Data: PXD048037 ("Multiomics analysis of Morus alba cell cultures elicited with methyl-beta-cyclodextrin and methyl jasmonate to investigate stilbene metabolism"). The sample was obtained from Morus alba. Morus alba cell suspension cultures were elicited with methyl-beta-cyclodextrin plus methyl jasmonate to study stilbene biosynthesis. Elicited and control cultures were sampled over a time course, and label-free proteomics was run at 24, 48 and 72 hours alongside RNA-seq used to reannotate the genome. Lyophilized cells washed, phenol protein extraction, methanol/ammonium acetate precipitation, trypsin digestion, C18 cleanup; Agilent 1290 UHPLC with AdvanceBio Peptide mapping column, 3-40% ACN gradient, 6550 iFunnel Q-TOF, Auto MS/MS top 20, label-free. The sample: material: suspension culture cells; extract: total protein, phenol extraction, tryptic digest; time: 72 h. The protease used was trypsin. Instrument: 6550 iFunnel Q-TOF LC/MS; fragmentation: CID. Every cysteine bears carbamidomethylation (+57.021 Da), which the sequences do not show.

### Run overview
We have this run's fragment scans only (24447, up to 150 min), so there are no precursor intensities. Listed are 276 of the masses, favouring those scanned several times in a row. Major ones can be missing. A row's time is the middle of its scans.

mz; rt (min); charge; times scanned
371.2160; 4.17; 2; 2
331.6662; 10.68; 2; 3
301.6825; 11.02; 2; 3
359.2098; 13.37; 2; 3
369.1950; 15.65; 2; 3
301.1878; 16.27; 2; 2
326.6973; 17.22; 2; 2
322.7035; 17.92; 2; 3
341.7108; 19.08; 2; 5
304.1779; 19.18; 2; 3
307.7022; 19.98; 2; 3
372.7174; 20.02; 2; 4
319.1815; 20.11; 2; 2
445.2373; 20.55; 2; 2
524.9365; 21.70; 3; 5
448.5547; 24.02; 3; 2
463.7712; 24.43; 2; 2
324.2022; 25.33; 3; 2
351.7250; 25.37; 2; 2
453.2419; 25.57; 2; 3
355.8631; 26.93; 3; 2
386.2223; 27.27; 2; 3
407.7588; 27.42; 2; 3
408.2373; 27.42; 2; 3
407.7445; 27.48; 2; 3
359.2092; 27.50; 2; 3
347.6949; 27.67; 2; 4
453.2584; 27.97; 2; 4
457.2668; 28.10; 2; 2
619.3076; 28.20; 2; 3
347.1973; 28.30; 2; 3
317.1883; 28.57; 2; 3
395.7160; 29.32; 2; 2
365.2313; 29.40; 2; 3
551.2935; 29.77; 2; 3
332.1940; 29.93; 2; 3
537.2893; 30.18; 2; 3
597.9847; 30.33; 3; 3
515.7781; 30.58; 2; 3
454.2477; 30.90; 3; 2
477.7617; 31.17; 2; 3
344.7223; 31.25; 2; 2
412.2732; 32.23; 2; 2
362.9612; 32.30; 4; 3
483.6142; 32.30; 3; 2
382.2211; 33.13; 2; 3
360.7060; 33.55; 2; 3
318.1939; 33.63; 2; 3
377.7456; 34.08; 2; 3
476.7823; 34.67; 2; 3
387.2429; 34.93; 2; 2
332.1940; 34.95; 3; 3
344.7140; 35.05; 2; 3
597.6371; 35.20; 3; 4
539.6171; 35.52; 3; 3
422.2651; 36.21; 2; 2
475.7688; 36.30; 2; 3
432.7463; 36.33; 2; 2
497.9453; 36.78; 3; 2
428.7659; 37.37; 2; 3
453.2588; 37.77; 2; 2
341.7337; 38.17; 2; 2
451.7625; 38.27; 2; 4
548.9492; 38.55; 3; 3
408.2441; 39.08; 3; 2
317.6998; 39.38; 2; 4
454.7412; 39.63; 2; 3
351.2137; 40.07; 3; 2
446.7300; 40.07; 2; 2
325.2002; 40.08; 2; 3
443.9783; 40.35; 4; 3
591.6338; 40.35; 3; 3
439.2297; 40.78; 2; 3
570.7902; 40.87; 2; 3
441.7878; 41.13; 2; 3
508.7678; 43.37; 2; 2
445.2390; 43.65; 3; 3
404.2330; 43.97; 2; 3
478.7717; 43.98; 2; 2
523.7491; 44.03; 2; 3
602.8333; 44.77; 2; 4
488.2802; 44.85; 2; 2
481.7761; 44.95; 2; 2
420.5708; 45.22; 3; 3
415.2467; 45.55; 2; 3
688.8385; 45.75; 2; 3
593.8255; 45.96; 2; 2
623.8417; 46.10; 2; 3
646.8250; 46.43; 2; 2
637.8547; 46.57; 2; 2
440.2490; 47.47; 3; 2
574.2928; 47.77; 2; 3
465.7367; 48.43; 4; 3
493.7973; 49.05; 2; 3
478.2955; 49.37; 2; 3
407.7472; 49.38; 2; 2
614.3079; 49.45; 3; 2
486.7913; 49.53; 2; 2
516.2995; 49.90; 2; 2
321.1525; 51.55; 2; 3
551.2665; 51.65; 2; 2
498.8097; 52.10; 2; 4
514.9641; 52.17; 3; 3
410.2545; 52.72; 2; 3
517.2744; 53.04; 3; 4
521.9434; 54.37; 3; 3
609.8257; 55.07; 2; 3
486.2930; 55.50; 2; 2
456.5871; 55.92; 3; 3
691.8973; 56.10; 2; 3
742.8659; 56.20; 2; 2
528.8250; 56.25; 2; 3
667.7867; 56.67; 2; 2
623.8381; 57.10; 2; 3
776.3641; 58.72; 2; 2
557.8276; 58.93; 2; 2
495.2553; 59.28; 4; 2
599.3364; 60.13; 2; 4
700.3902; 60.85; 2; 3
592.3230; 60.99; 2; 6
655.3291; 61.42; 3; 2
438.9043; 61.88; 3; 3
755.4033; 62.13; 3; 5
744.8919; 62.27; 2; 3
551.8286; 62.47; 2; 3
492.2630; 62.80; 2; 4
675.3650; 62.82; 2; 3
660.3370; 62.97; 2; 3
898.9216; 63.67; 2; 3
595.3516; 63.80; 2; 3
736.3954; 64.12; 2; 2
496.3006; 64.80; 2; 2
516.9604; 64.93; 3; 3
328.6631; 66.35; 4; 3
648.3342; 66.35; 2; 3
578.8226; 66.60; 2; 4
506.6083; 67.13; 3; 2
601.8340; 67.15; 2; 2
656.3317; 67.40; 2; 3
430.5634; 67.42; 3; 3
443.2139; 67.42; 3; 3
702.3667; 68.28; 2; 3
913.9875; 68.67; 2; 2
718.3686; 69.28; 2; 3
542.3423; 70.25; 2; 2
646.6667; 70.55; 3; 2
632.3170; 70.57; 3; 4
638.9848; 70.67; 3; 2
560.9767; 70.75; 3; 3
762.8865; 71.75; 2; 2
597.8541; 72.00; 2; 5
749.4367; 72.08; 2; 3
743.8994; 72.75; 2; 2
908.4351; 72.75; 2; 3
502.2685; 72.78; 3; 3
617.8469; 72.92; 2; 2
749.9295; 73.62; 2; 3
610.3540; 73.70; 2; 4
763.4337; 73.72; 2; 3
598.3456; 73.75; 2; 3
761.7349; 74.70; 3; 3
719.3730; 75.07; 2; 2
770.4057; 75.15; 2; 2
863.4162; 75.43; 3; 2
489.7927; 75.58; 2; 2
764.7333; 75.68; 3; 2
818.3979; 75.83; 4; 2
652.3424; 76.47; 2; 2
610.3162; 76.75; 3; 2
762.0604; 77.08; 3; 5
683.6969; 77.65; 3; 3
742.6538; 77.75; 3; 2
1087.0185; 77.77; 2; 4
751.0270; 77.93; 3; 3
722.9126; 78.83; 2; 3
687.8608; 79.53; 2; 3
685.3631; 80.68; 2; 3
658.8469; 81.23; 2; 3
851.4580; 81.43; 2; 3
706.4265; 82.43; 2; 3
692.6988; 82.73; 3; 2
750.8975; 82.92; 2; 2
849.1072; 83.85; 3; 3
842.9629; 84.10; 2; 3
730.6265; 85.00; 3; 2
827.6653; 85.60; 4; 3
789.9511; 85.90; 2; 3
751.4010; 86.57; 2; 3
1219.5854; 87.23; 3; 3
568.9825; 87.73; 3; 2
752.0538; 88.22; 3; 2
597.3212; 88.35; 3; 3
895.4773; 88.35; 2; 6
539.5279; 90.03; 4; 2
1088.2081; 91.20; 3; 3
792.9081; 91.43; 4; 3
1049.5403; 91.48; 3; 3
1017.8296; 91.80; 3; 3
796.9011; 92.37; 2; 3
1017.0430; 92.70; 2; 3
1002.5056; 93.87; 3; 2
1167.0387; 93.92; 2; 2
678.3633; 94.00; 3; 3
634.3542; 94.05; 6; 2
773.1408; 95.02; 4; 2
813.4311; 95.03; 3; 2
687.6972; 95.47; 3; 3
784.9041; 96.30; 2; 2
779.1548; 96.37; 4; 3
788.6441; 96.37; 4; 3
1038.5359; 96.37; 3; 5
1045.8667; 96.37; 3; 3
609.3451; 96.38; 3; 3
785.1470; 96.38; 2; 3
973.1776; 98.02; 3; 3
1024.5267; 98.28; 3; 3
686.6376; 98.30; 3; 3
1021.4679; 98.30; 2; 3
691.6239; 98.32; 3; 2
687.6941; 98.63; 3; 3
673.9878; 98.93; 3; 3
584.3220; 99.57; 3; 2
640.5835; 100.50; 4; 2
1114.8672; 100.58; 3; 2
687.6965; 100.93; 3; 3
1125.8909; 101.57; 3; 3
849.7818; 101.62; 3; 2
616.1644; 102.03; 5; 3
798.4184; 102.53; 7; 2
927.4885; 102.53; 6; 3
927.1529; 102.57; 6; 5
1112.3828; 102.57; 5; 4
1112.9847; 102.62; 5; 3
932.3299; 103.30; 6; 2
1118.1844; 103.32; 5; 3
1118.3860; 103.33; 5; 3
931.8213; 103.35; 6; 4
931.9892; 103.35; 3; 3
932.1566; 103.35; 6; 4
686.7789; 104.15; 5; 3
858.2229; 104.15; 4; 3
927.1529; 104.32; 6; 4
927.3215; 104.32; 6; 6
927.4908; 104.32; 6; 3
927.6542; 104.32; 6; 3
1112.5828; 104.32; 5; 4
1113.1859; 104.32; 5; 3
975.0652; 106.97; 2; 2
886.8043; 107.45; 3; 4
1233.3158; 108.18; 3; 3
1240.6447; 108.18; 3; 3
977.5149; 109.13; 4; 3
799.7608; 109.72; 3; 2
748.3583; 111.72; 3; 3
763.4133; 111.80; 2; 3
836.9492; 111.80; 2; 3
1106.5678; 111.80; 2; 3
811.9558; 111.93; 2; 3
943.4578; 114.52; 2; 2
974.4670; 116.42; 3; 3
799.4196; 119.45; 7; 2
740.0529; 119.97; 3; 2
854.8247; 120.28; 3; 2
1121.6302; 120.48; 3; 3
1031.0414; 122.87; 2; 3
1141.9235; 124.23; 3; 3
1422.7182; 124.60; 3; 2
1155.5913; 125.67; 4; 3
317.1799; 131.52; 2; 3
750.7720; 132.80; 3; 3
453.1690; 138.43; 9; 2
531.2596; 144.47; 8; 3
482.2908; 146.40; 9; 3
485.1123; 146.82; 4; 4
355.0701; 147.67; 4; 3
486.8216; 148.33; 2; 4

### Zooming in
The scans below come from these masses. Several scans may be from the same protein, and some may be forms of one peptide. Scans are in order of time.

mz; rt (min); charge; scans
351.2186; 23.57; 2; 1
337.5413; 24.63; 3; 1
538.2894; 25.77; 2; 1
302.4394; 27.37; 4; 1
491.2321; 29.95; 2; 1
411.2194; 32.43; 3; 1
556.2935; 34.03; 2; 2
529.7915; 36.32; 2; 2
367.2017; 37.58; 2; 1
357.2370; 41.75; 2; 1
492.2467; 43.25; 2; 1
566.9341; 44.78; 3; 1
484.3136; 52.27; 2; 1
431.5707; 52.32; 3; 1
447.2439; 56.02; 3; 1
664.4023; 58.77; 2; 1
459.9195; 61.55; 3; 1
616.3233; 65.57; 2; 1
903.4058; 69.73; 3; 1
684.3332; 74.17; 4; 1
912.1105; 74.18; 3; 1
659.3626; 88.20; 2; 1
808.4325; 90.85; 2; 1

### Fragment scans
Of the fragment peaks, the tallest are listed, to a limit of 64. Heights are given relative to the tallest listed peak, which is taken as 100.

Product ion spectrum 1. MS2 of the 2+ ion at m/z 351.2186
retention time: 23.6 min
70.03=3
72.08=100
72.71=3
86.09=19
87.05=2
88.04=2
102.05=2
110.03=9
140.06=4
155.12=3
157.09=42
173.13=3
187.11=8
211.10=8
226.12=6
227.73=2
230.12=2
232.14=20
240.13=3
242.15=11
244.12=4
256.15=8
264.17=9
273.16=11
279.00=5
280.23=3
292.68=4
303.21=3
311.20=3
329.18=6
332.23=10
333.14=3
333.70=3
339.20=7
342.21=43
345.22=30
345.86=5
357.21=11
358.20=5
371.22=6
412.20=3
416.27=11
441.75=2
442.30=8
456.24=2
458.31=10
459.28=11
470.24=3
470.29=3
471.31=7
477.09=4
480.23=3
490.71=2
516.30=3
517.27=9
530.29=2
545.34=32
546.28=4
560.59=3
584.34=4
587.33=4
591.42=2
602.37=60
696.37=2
Annotated peaks:
72.08: Imm-V
602.37: y6
342.21: p-H2O 2+
157.09: b2
545.34: y5
345.22: y3
232.14: y2
86.09: Imm-L/I
357.21: b4
458.31: y4
264.17: y5-H2O 2+
442.30: a5
339.20: b4-H2O
584.34: y6-H2O
292.68: y6-H2O 2+
470.29: b5
Best hit: VGSIIGR [secure]
Protein: Poly(RC)-binding protein 1 (L484_024555, W9RHP7, Morus notabilis)

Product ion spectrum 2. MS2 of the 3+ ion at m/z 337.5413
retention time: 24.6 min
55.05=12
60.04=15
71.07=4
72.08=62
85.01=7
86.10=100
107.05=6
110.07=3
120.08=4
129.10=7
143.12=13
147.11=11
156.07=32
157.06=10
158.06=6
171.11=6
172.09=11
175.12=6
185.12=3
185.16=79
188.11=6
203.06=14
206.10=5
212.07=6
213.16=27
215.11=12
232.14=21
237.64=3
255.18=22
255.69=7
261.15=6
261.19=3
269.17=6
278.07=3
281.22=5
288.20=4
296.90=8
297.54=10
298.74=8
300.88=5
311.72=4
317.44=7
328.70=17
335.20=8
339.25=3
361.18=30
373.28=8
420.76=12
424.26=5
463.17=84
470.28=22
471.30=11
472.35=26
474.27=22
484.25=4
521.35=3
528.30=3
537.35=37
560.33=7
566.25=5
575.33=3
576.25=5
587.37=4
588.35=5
Annotated peaks:
86.10: Imm-L/I
72.08: Imm-V
537.35: b5
361.18: y3
474.27: y4
470.28: y8 2+
232.14: y2
143.12: a2
420.76: y7 2+
215.11: y2-NH3
172.09: y3-H2O 2+
269.17: b5 2+
171.11: b2
175.12: y1
424.26: b4
237.64: y4 2+
Best hit: AVRPIIEGR [secure]
Protein: RNA helicase (L484_014963, W9SYJ0, Morus notabilis)

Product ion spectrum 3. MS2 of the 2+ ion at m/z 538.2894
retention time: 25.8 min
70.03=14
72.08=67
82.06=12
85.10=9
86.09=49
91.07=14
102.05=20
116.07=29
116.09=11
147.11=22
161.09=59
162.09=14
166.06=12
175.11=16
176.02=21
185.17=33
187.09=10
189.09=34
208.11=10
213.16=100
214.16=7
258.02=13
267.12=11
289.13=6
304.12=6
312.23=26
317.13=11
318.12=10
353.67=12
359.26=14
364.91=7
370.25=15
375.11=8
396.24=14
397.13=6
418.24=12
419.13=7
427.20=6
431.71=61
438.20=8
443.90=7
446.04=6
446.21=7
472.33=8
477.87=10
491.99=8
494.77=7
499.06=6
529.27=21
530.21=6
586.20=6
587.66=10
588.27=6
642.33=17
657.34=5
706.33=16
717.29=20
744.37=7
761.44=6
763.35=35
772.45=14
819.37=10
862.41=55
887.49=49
Annotated peaks:
72.08: Imm-V
161.09: a2
887.49: y8
86.09: Imm-L/I
189.09: b2
529.27: p-H2O 2+
717.29: b7
772.45: y7
359.26: y3
419.13: b4
494.77: y9 2+
304.12: b3
Best hit: STDDGQIIVK [favoured]; else LVVGCQSGVR at M+1 [outside chance]
Protein: ABC transporter B family member 29 (L484_019140, W9QUA0, Morus notabilis), if the peptide is right

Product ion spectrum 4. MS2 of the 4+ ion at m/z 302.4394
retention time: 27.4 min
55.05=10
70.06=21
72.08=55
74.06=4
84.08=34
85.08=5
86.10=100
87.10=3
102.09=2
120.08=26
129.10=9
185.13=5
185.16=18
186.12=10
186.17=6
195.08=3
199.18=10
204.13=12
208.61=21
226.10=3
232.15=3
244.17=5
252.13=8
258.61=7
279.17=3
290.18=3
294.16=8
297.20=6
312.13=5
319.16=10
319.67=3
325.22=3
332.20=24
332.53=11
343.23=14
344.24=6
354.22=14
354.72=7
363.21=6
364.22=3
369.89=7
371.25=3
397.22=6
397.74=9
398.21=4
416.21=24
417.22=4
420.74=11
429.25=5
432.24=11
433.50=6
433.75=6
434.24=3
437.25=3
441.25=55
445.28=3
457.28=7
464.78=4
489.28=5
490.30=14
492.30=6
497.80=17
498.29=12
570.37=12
Annotated peaks:
86.10: Imm-L/I
441.25: y8 2+
72.08: Imm-V
84.08: Imm-K-NH3
332.20: y9 3+
70.06: Imm-P
185.16: a2
497.80: y9 2+
354.22: y6 2+
570.37: y5
432.24: y8-H2O 2+
397.74: y7 2+
129.10: y1-H2O
369.89: y10 3+
457.28: y4
489.28: y9-NH3 2+
244.17: y2
74.06: y1 2+
87.10: Imm-L/I M+1
Best hit: VILSSHLGRPK [secure]
Protein: Phosphoglycerate kinase (L484_003011, W9R524, Morus notabilis)

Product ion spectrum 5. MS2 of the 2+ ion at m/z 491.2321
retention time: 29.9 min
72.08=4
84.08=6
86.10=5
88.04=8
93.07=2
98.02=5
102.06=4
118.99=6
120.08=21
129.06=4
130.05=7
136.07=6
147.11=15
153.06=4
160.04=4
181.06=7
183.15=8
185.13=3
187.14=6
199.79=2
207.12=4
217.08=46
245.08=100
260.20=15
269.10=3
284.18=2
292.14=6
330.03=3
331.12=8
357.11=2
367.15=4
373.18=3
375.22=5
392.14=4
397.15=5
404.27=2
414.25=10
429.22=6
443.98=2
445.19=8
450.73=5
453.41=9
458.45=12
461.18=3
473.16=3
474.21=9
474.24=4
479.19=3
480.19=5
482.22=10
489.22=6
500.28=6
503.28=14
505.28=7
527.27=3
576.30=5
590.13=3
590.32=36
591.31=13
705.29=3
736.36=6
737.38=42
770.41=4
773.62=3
Annotated peaks:
245.08: b2
217.08: a2
737.38: y7
590.32: y6
120.08: Imm-F
260.20: y2
147.11: y1
503.28: y5
482.22: p-H2O 2+
88.04: a1
331.12: internal-SGAD
375.22: y3
86.10: Imm-L/I
392.14: b3
102.06: Imm-E
Best hit: DEFSGADIK [secure]
Protein: 26S proteasome regulatory subunit 4-B-like protein (L484_015161, W9SS15, Morus notabilis)

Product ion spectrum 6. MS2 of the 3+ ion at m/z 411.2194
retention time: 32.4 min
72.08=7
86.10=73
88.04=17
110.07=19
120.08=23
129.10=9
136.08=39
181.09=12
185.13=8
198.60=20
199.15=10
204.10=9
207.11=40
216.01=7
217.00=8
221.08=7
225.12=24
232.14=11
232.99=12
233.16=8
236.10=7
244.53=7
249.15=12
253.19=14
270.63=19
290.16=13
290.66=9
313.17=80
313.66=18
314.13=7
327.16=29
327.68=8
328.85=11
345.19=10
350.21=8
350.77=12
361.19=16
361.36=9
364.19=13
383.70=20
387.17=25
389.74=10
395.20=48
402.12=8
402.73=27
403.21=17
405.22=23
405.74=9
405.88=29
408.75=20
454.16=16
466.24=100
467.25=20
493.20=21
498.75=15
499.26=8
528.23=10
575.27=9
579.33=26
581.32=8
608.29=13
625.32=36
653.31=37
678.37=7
Annotated peaks:
466.24: y4
86.10: Imm-L/I
395.20: y3
136.08: Imm-Y
653.31: b6
327.16: b6 2+
579.33: y5
383.70: b7 2+
110.07: Imm-H
290.16: y5 2+
232.14: y2
Best hit: [Gln->pyro-Glu]-QPHHGILAYGR [favoured]
Protein: Poly(RC)-binding protein 1 (L484_024555, W9RHP7, Morus notabilis), if the peptide is right

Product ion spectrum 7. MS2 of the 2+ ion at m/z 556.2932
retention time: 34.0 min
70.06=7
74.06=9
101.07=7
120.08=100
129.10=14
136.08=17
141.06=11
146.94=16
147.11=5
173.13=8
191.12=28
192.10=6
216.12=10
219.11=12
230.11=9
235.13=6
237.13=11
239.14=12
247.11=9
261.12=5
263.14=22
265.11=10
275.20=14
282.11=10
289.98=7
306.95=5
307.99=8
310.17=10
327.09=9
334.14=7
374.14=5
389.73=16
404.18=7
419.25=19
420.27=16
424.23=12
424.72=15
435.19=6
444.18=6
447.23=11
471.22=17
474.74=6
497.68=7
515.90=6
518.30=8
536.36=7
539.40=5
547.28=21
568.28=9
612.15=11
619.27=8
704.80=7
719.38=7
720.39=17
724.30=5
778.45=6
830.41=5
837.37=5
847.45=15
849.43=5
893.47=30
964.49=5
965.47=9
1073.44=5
Annotated peaks:
120.08: Imm-F
893.47: y7
191.12: a2
547.28: p-H2O 2+
389.73: y6 2+
275.20: y2
129.10: y1-H2O
219.11: b2
447.23: y7 2+
965.47: b8
334.14: b3
778.45: y6
837.37: b7
724.30: b6
Best hit: FADENFIKK [probable]; else FADENFKLK [outside chance]
Protein: Peptidyl-prolyl cis-trans isomerase (L484_024957, W9QSX5, Morus notabilis)

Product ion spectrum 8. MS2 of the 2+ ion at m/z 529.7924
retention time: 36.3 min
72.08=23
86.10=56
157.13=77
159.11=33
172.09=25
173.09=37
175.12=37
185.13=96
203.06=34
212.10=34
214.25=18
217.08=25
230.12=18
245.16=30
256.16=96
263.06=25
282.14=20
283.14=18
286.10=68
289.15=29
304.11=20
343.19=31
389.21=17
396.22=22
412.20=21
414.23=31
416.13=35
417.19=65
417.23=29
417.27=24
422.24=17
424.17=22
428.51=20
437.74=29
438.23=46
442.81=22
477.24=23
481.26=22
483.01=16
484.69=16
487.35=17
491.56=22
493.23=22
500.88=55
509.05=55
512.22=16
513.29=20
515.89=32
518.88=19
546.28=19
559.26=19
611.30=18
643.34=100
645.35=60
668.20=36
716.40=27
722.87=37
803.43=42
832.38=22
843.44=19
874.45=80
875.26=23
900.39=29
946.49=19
Annotated peaks:
256.16: b3
185.13: b2
874.45: y8
157.13: a2
645.35: y5
86.10: Imm-L/I
803.43: y7
175.12: y1
414.23: b5
343.19: b4
437.74: y8 2+
716.40: y6
72.08: Imm-V
396.22: b5-H2O
513.29: b6
546.28: y4
Best hit: LAASAVEIER [probable]
Protein: Peptidyl-prolyl cis-trans isomerase (L484_021127, W9RC57, Morus notabilis)

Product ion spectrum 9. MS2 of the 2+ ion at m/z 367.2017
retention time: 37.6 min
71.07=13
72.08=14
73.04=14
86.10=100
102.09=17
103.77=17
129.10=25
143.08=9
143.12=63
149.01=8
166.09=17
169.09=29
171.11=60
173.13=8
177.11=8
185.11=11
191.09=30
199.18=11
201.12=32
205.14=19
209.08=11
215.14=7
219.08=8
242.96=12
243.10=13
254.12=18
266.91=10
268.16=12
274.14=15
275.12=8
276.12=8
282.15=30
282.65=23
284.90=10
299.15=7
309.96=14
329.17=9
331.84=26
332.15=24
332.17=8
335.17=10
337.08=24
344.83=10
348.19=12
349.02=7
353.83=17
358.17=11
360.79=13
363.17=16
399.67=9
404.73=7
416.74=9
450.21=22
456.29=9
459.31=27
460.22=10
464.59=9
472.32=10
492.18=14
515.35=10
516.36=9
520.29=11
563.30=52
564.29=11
Annotated peaks:
86.10: Imm-L/I
143.12: a2
171.11: b2
563.30: y5
450.21: y4
363.17: y3
332.17: internal-LSM
Best hit: GILSMGR [probable]
Protein: Peptidyl-prolyl cis-trans isomerase (L484_021127, W9RC57, Morus notabilis)

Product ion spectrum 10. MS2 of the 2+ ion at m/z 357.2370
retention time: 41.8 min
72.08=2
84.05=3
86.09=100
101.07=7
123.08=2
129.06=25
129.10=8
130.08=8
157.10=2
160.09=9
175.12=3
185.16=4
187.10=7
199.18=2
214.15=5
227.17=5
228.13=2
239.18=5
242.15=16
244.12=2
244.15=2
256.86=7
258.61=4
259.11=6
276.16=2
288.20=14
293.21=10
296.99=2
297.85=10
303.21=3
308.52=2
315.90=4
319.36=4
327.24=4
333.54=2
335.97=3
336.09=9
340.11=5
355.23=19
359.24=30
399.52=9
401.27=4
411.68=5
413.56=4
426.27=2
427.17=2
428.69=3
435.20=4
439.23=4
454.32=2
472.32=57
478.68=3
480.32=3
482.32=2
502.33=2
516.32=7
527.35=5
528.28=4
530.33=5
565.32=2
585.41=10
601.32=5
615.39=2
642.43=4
Annotated peaks:
86.09: Imm-L/I
472.32: y4
359.24: y3
129.06: b2
355.23: b4
242.15: b3
288.20: y2
293.21: y5 2+
585.41: y5
214.15: a3
227.17: internal-LL
642.43: y6
327.24: a4
175.12: y1
426.27: b5
199.18: internal-LL-CO
Best hit: AGLLALR [favoured]; else AGIIALR [outside chance]
Protein: 26S proteasome regulatory subunit 4-B-like protein (L484_015161, W9SS15, Morus notabilis)

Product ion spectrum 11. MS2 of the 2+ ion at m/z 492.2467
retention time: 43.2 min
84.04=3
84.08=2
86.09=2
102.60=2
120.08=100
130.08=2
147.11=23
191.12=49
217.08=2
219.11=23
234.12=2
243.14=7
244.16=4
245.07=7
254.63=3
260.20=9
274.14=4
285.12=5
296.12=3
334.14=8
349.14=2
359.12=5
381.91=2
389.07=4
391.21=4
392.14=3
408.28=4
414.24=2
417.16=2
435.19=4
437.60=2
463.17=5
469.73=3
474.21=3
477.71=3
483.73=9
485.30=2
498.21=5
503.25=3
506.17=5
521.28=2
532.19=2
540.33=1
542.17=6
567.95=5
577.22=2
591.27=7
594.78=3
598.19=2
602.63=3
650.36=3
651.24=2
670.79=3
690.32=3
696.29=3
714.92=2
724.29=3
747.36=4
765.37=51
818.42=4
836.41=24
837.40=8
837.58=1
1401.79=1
Against scan 7, the neutral mass is about 128.09 Da lighter. The peaks in common include that scan's b2, b3 and b6. Shifted by that mass: that scan's y2 to 147.11 (y1 here), y6 to 650.36 (y5 here), y7 to 765.37 (y6 here).
Annotated peaks:
120.08: Imm-F
765.37: y6
191.12: a2
836.41: y7
219.11: b2
147.11: y1
260.20: y2
483.73: p-NH3 2+
334.14: b3
463.17: b4
435.19: a4
818.42: y7-H2O
747.36: y6-H2O
650.36: y5
724.29: b6
84.04: Imm-E-H2O
577.22: b5
86.09: Imm-L/I
130.08: y1-NH3
Best hit: FADENFIK [secure]
Protein: Peptidyl-prolyl cis-trans isomerase (L484_024957, W9QSX5, Morus notabilis)

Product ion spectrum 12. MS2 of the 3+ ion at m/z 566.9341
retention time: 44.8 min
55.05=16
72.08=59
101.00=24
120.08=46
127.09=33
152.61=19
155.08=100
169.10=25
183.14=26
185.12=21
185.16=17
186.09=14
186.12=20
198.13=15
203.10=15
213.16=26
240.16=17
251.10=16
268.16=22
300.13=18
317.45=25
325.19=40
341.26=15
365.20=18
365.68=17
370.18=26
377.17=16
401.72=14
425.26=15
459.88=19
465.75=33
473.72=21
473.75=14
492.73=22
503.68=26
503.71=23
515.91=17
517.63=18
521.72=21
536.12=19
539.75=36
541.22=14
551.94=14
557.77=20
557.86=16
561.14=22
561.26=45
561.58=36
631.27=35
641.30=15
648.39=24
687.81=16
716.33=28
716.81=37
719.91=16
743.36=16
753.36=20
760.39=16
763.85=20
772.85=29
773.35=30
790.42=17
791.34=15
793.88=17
Annotated peaks:
155.08: b2
72.08: Imm-V
120.08: Imm-F
561.26: p-NH3 3+
325.19: b4
127.09: a2
773.35: y13 2+ M+1
772.85: y13 2+
716.33: y12 2+
492.73: y8-NH3 2+
268.16: b3
753.36: y6
763.85: y13-H2O 2+
687.81: y11 2+
641.30: internal-PLGNCV
Best hit: GPLGNCVFTGDYDRK [favoured]
Protein: 3-dehydroquinate synthase, chloroplastic (L484_026650, W9SKI7, Morus notabilis), if the peptide is right

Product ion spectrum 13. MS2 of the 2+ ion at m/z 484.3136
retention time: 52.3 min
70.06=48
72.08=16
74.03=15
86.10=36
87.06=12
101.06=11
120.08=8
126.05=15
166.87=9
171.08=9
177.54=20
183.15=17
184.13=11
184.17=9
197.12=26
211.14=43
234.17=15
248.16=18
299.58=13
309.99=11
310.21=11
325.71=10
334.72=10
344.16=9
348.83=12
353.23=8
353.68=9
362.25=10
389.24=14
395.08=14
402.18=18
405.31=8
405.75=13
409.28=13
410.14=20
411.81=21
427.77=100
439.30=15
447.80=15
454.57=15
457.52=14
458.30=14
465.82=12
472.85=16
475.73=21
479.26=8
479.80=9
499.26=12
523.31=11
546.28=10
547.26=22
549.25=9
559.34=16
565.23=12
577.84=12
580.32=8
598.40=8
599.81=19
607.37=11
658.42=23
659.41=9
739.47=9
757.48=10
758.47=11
Annotated peaks:
427.77: y8 2+
70.06: Imm-P
211.14: b2
86.10: Imm-L/I
658.42: y6
248.16: y2
183.15: a2
559.34: y5
72.08: Imm-V
458.30: y4
409.28: b4
310.21: b3
757.48: y7
739.47: y7-H2O
Best hit: LPVVTPLTK [secure]
Protein: a variant or close relative of 26S proteasome regulatory subunit 4-B-like protein (L484_015161, W9SS15, Morus notabilis)

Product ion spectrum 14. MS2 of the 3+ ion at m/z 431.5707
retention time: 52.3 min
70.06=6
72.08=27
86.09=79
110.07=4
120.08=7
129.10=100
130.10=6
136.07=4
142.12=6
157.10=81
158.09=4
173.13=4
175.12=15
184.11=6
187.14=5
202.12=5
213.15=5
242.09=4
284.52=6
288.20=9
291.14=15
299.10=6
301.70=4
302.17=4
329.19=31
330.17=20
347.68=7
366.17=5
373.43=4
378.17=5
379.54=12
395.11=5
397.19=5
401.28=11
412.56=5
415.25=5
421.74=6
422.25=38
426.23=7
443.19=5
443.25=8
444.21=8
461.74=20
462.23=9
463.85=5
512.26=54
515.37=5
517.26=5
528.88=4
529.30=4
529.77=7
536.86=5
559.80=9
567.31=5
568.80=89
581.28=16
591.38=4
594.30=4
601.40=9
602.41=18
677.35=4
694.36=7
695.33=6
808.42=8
Annotated peaks:
129.10: a2
568.80: y10 2+
157.10: b2
86.09: Imm-L/I
512.26: y9 2+
329.19: y3
72.08: Imm-V
461.74: y8 2+
581.28: y5
175.12: y1
291.14: y5 2+
379.54: y10 3+
559.80: b11 2+
444.21: y4
443.25: internal-ITDI
694.36: y6
70.06: Imm-P
130.10: a2 M+1
412.56: y11 3+
158.09: y1-NH3
110.07: Imm-H
677.35: y6-NH3
Best hit: GVITDIIHDPGR [secure]
Protein: 60S ribosomal protein L8 (L484_026700, W9T0U7, Morus notabilis)

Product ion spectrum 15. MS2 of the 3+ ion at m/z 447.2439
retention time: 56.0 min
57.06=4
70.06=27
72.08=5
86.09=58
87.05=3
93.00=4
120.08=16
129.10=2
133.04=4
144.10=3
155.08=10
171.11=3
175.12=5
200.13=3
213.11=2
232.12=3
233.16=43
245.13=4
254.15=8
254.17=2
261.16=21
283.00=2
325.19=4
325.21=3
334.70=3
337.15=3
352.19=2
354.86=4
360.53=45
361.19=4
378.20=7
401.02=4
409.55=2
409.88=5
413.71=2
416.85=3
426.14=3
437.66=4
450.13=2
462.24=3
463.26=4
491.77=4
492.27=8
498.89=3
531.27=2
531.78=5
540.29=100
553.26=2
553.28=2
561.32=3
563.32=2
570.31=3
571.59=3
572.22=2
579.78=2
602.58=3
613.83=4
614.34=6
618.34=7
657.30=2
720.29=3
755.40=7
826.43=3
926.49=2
Annotated peaks:
540.29: y10 2+
86.09: Imm-L/I
360.53: y10 3+
233.16: a2
70.06: Imm-P
261.16: b2
120.08: Imm-F
618.34: y5
378.20: y6 2+
755.40: y6
72.08: Imm-V
175.12: y1
531.78: y10-NH3 2+
325.19: internal-PGVA
245.13: internal-FP
491.77: y9 2+
613.83: y11 2+
463.26: y8 2+
561.32: y4
826.43: y7
462.24: internal-PGVAH
Best hit: IFPGVAHGWTVR [probable]
Protein: Dienelactone hydrolase domain-containing protein (L484_010045, W9SA73, Morus notabilis)

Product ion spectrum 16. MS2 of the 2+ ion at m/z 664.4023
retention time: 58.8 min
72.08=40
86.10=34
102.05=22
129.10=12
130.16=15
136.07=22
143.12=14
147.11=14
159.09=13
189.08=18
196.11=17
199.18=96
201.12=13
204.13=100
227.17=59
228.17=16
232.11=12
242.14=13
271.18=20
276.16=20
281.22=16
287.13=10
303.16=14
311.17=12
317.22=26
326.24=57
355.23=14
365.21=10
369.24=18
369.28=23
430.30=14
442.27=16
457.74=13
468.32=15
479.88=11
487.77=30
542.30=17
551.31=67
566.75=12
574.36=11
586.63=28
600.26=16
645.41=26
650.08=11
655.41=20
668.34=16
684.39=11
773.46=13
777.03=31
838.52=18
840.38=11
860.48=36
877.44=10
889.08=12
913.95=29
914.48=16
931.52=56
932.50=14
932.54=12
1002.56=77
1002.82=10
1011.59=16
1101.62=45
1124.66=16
Annotated peaks:
204.13: y2
199.18: a2
1002.56: y11
551.31: y12 2+
227.17: b2
326.24: b3
931.52: y10
1101.62: y12
72.08: Imm-V
860.48: y9
86.10: Imm-L/I
645.41: y7
317.22: y3
542.30: y12-H2O 2+
1124.66: b12
1011.59: b11
914.48: y10-NH3
468.32: b5
430.30: y4
147.11: y1
773.46: y8
574.36: y6
Best hit: LLVAASQAGSLIGK [secure]
Protein: Poly(RC)-binding protein 1 (L484_024555, W9RHP7, Morus notabilis)

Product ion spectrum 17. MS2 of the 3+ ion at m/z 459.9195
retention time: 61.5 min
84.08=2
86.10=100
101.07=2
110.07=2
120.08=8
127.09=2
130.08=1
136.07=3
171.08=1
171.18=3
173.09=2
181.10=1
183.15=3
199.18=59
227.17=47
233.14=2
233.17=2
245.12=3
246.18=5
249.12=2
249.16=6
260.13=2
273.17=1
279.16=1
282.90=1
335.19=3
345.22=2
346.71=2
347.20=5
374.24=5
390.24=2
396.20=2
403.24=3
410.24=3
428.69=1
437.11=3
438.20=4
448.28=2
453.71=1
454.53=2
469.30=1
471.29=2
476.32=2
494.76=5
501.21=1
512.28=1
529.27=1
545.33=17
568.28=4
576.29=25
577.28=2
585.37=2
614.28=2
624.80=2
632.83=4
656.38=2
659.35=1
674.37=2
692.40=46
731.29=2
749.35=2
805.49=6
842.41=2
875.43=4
Annotated peaks:
86.10: Imm-L/I
199.18: a2
227.17: b2
576.29: y9 2+
120.08: Imm-F
494.76: y8 2+
246.18: y2
632.83: y10 2+
136.07: Imm-Y
110.07: Imm-H
390.24: b3
659.35: y5
512.28: y4
501.21: internal-DTFH
Best hit: LLYLDTFHEVK [secure]
Protein: GBF-interacting protein 1 N-terminal domain-containing protein (L484_014864, W9S203, Morus notabilis)

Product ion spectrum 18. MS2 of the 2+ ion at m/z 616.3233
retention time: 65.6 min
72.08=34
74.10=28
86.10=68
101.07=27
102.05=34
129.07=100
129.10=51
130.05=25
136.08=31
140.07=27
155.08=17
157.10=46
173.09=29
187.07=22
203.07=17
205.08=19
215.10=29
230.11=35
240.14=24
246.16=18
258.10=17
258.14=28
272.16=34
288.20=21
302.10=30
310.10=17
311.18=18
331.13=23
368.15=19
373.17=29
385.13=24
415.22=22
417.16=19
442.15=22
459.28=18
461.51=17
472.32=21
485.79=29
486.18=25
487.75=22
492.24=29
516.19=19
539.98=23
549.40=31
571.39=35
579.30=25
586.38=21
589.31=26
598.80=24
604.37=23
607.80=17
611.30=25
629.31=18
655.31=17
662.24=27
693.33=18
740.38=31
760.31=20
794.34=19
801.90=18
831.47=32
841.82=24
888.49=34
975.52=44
Annotated peaks:
86.10: Imm-L/I
72.08: Imm-V
831.47: y7
302.10: b3
187.07: b2
472.32: y4
760.31: b7
516.19: b5
607.80: p-NH3 2+
Best hit: ADDVDLMIIAR [secure]
Protein: ATP-dependent zinc metalloprotease FTSH 4 (L484_019494, W9R3M1, Morus notabilis)

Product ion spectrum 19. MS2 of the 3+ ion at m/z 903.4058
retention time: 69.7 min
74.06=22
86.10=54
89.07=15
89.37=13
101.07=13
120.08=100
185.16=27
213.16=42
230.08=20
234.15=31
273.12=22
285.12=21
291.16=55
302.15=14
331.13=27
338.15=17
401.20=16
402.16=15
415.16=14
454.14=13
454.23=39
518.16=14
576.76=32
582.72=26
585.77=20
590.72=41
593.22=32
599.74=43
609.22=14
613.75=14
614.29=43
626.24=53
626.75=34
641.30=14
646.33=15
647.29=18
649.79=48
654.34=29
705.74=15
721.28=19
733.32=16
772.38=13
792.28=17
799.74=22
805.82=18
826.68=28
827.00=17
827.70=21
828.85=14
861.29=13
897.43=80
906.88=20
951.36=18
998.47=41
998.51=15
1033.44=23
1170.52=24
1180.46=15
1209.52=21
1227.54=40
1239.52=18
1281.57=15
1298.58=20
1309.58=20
Annotated peaks:
120.08: Imm-F
897.43: y9
291.16: y3
86.10: Imm-L/I
649.79: y14 2+
213.16: b2
998.47: y10
1227.54: y13
454.23: y4
576.76: y12-H2O 2+
593.22: internal-PGFMC
234.15: y2
654.34: y6
185.16: a2
1170.52: y12
74.06: y1 2+
1209.52: y13-H2O
1309.58: b12
585.77: y12 2+
1298.58: y14
721.28: internal-PGFMCQ
1239.52: y25-H2O 2+
1281.57: y14-NH3
Best hit: VIPGFMCQGGDFTAGN[Deamidated]GTGGESIYGSK [probable]
Protein: Peptidyl-prolyl cis-trans isomerase (L484_024957, W9QSX5, Morus notabilis)

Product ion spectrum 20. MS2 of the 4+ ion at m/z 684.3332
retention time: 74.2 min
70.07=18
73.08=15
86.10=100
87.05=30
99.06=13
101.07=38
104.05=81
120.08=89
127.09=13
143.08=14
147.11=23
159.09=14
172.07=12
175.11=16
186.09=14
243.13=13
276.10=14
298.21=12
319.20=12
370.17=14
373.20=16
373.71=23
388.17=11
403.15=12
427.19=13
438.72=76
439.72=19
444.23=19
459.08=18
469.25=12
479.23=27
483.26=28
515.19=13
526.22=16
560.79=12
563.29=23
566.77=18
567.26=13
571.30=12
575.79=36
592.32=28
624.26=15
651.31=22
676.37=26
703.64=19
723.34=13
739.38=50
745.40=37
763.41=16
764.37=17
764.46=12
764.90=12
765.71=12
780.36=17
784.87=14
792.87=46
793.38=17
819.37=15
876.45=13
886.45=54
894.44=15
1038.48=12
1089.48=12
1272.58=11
Annotated peaks:
86.10: Imm-L/I
120.08: Imm-F
104.05: Imm-M
438.72: b9-H2O 2+
886.45: y7
739.38: y6
792.87: y15 2+
101.07: Imm-Q
745.40: b8-H2O
575.79: b12 2+
87.05: Imm-N
592.32: y5
479.23: y4
676.37: b7
147.11: y1
563.29: b6
70.07: Imm-P
566.77: b12-H2O 2+
764.37: y14 2+
780.36: b17-NH3 2+
373.20: b8-H2O 2+
763.41: b8
894.44: b9
186.09: internal-AN
370.17: internal-PGTN
723.34: b16-NH3 2+
876.45: b9-H2O
427.19: internal-PGTNG
319.20: y3
1272.58: y11
Best hit: HTGPGILSMANAGPGTNGSQFFICTAK [secure]
Protein: Peptidyl-prolyl cis-trans isomerase (L484_024957, W9QSX5, Morus notabilis)

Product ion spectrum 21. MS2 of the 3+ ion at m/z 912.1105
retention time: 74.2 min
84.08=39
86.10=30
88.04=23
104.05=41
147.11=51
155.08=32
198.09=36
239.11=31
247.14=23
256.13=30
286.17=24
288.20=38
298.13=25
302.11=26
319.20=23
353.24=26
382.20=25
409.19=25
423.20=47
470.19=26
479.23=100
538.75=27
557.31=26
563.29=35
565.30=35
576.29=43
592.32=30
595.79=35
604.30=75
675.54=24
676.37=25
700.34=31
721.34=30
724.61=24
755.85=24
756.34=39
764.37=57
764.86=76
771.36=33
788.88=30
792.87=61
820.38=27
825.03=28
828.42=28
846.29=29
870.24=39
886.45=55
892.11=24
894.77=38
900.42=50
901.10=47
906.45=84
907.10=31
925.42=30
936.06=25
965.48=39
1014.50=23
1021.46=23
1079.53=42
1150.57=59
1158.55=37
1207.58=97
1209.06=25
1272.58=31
The same neutral mass as scan 20, in a different charge state and at about the same time. Recurring here: that scan's y1, y3, y4, y5, y7, y11, y14 2+ and y15 2+.
Annotated peaks:
479.23: y4
1207.58: b13
906.45: p-NH3 3+
604.30: b13 2+
792.87: y15 2+
1150.57: b12
764.37: y14 2+
886.45: y7
147.11: y1
1079.53: b11
104.05: Imm-M
756.34: y14-NH3 2+ M+1
965.48: b10
84.08: Imm-K-NH3
1158.55: y10
563.29: b6
595.79: b13-NH3 2+
155.08: internal-GP
1272.58: y11
239.11: b2
256.13: internal-TGP
86.10: Imm-L/I
592.32: y5
788.88: b17 2+
382.20: b8 2+
676.37: b7
755.85: y14-NH3 2+
1021.46: y20-NH3 2+
1014.50: y8
319.20: y3
Best hit: HTGPGILSMANAGPGTNGSQFFICTAK [secure]
Protein: Peptidyl-prolyl cis-trans isomerase (L484_024957, W9QSX5, Morus notabilis)

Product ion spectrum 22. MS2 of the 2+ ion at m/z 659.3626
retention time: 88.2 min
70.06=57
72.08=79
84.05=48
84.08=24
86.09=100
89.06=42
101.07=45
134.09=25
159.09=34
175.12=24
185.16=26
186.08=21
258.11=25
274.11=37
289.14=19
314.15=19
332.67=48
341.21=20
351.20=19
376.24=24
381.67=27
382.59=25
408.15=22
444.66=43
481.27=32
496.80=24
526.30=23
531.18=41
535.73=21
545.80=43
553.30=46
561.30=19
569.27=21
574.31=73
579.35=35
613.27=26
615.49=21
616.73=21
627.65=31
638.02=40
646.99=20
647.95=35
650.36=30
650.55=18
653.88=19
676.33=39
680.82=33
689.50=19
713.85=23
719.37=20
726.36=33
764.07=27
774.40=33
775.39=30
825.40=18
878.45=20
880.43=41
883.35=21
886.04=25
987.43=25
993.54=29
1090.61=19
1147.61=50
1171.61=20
Annotated peaks:
86.09: Imm-L/I
72.08: Imm-V
574.31: y10 2+
70.06: Imm-P
1147.61: y10
553.30: b6
545.80: y9 2+
579.35: y5
650.36: p-H2O 2+
993.54: y8
1171.61: b11
1090.61: y9
Best hit: GIGPLDWVYGIK [probable]
Protein: non-specific serine/threonine protein kinase (L484_025133, W9RL51, Morus notabilis)

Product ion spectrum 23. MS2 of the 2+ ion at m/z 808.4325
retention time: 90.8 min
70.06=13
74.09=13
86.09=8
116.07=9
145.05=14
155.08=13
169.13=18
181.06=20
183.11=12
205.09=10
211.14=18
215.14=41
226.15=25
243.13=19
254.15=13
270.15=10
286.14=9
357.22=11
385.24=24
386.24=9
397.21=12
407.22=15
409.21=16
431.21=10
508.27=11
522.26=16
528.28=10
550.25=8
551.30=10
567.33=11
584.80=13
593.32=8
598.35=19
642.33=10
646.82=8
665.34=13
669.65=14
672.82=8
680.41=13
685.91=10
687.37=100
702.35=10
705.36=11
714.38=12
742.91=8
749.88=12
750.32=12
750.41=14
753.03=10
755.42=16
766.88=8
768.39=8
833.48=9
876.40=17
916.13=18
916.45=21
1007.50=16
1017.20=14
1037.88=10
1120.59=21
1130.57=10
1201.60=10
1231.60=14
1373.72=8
Annotated peaks:
215.14: a2
385.24: y4
1120.59: y11
243.13: b2
1007.50: y10
1231.60: b12
680.41: b7
254.15: internal-PGV
70.06: Imm-P
397.21: b4
1130.57: b11
1373.72: y14
Best hit: ELPGVLALDEATPVAV + a sodium ion in place of a proton (+21.982 Da) (site open) [uncertain]
Protein: Phosphoglycerate kinase (L484_003011, W9R524, Morus notabilis), if the peptide is right

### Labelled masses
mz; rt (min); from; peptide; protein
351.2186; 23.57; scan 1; VGSIIGR; Poly(RC)-binding protein 1 (W9RHP7)
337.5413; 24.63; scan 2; AVRPIIEGR; RNA helicase (W9SYJ0)
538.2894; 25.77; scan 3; STDDGQIIVK (uncertain); ABC transporter B family member 29 (W9QUA0), if the peptide is right
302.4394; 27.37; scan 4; VILSSHLGRPK; Phosphoglycerate kinase (W9R524)
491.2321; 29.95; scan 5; DEFSGADIK; 26S proteasome regulatory subunit 4-B-like protein (W9SS15)
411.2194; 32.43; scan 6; [Gln->pyro-Glu]-QPHHGILAYGR (uncertain); Poly(RC)-binding protein 1 (W9RHP7), if the peptide is right
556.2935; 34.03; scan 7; FADENFIKK; Peptidyl-prolyl cis-trans isomerase (W9QSX5)
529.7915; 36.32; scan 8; LAASAVEIER; Peptidyl-prolyl cis-trans isomerase (W9RC57)
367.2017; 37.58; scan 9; GILSMGR; Peptidyl-prolyl cis-trans isomerase (W9RC57)
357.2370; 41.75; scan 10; AGLLALR (I or L uncertain); 26S proteasome regulatory subunit 4-B-like protein (W9SS15)
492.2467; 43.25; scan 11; FADENFIK; Peptidyl-prolyl cis-trans isomerase (W9QSX5)
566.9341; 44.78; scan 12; GPLGNCVFTGDYDRK (uncertain); 3-dehydroquinate synthase, chloroplastic (W9SKI7), if the peptide is right
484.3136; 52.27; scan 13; LPVVTPLTK; a variant or close relative of 26S proteasome regulatory subunit 4-B-like protein (W9SS15)
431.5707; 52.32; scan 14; GVITDIIHDPGR; 60S ribosomal protein L8 (W9T0U7)
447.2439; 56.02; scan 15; IFPGVAHGWTVR; Dienelactone hydrolase domain-containing protein (W9SA73)
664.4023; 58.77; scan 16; LLVAASQAGSLIGK; Poly(RC)-binding protein 1 (W9RHP7)
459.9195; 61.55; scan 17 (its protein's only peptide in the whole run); LLYLDTFHEVK; GBF-interacting protein 1 N-terminal domain-containing protein (W9S203) (rests on one peptide)
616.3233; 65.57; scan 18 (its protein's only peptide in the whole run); ADDVDLMIIAR; ATP-dependent zinc metalloprotease FTSH 4 (W9R3M1) (rests on one peptide)
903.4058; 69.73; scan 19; VIPGFMCQGGDFTAGN[Deamidated]GTGGESIYGSK; Peptidyl-prolyl cis-trans isomerase (W9QSX5)
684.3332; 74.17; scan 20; HTGPGILSMANAGPGTNGSQFFICTAK; Peptidyl-prolyl cis-trans isomerase (W9QSX5)
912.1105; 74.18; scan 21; HTGPGILSMANAGPGTNGSQFFICTAK; Peptidyl-prolyl cis-trans isomerase (W9QSX5)
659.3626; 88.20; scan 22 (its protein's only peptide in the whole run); GIGPLDWVYGIK; non-specific serine/threonine protein kinase (W9RL51) (rests on one peptide)
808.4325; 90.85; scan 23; ELPGVLALDEATPVAV plus a sodium ion in place of a proton (+21.982 Da), site not determined (only a guess); Phosphoglycerate kinase (W9R524), if the peptide is right

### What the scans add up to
- Scans 1 and 16: 2 peptides of Poly(RC)-binding protein 1 (L484_024555, W9RHP7, Morus notabilis). These scans cover residues 81-87 and 166-179 of its 462 residues. Scan 6 may belong here too.
- Scans 5, 10 and 13: 3 peptides of 26S proteasome regulatory subunit 4-B-like protein (L484_015161, W9SS15, Morus notabilis) or of its close relatives.
- Scans 7, 11, 19, 20 and 21: 4 peptides of Peptidyl-prolyl cis-trans isomerase (L484_024957, W9QSX5, Morus notabilis). These scans cover residues 64-126 of its 173 residues.
- Scans 8 and 9: 2 peptides of Peptidyl-prolyl cis-trans isomerase (L484_021127, W9RC57, Morus notabilis). These scans cover residues 118-124 and 209-218 of its 235 residues.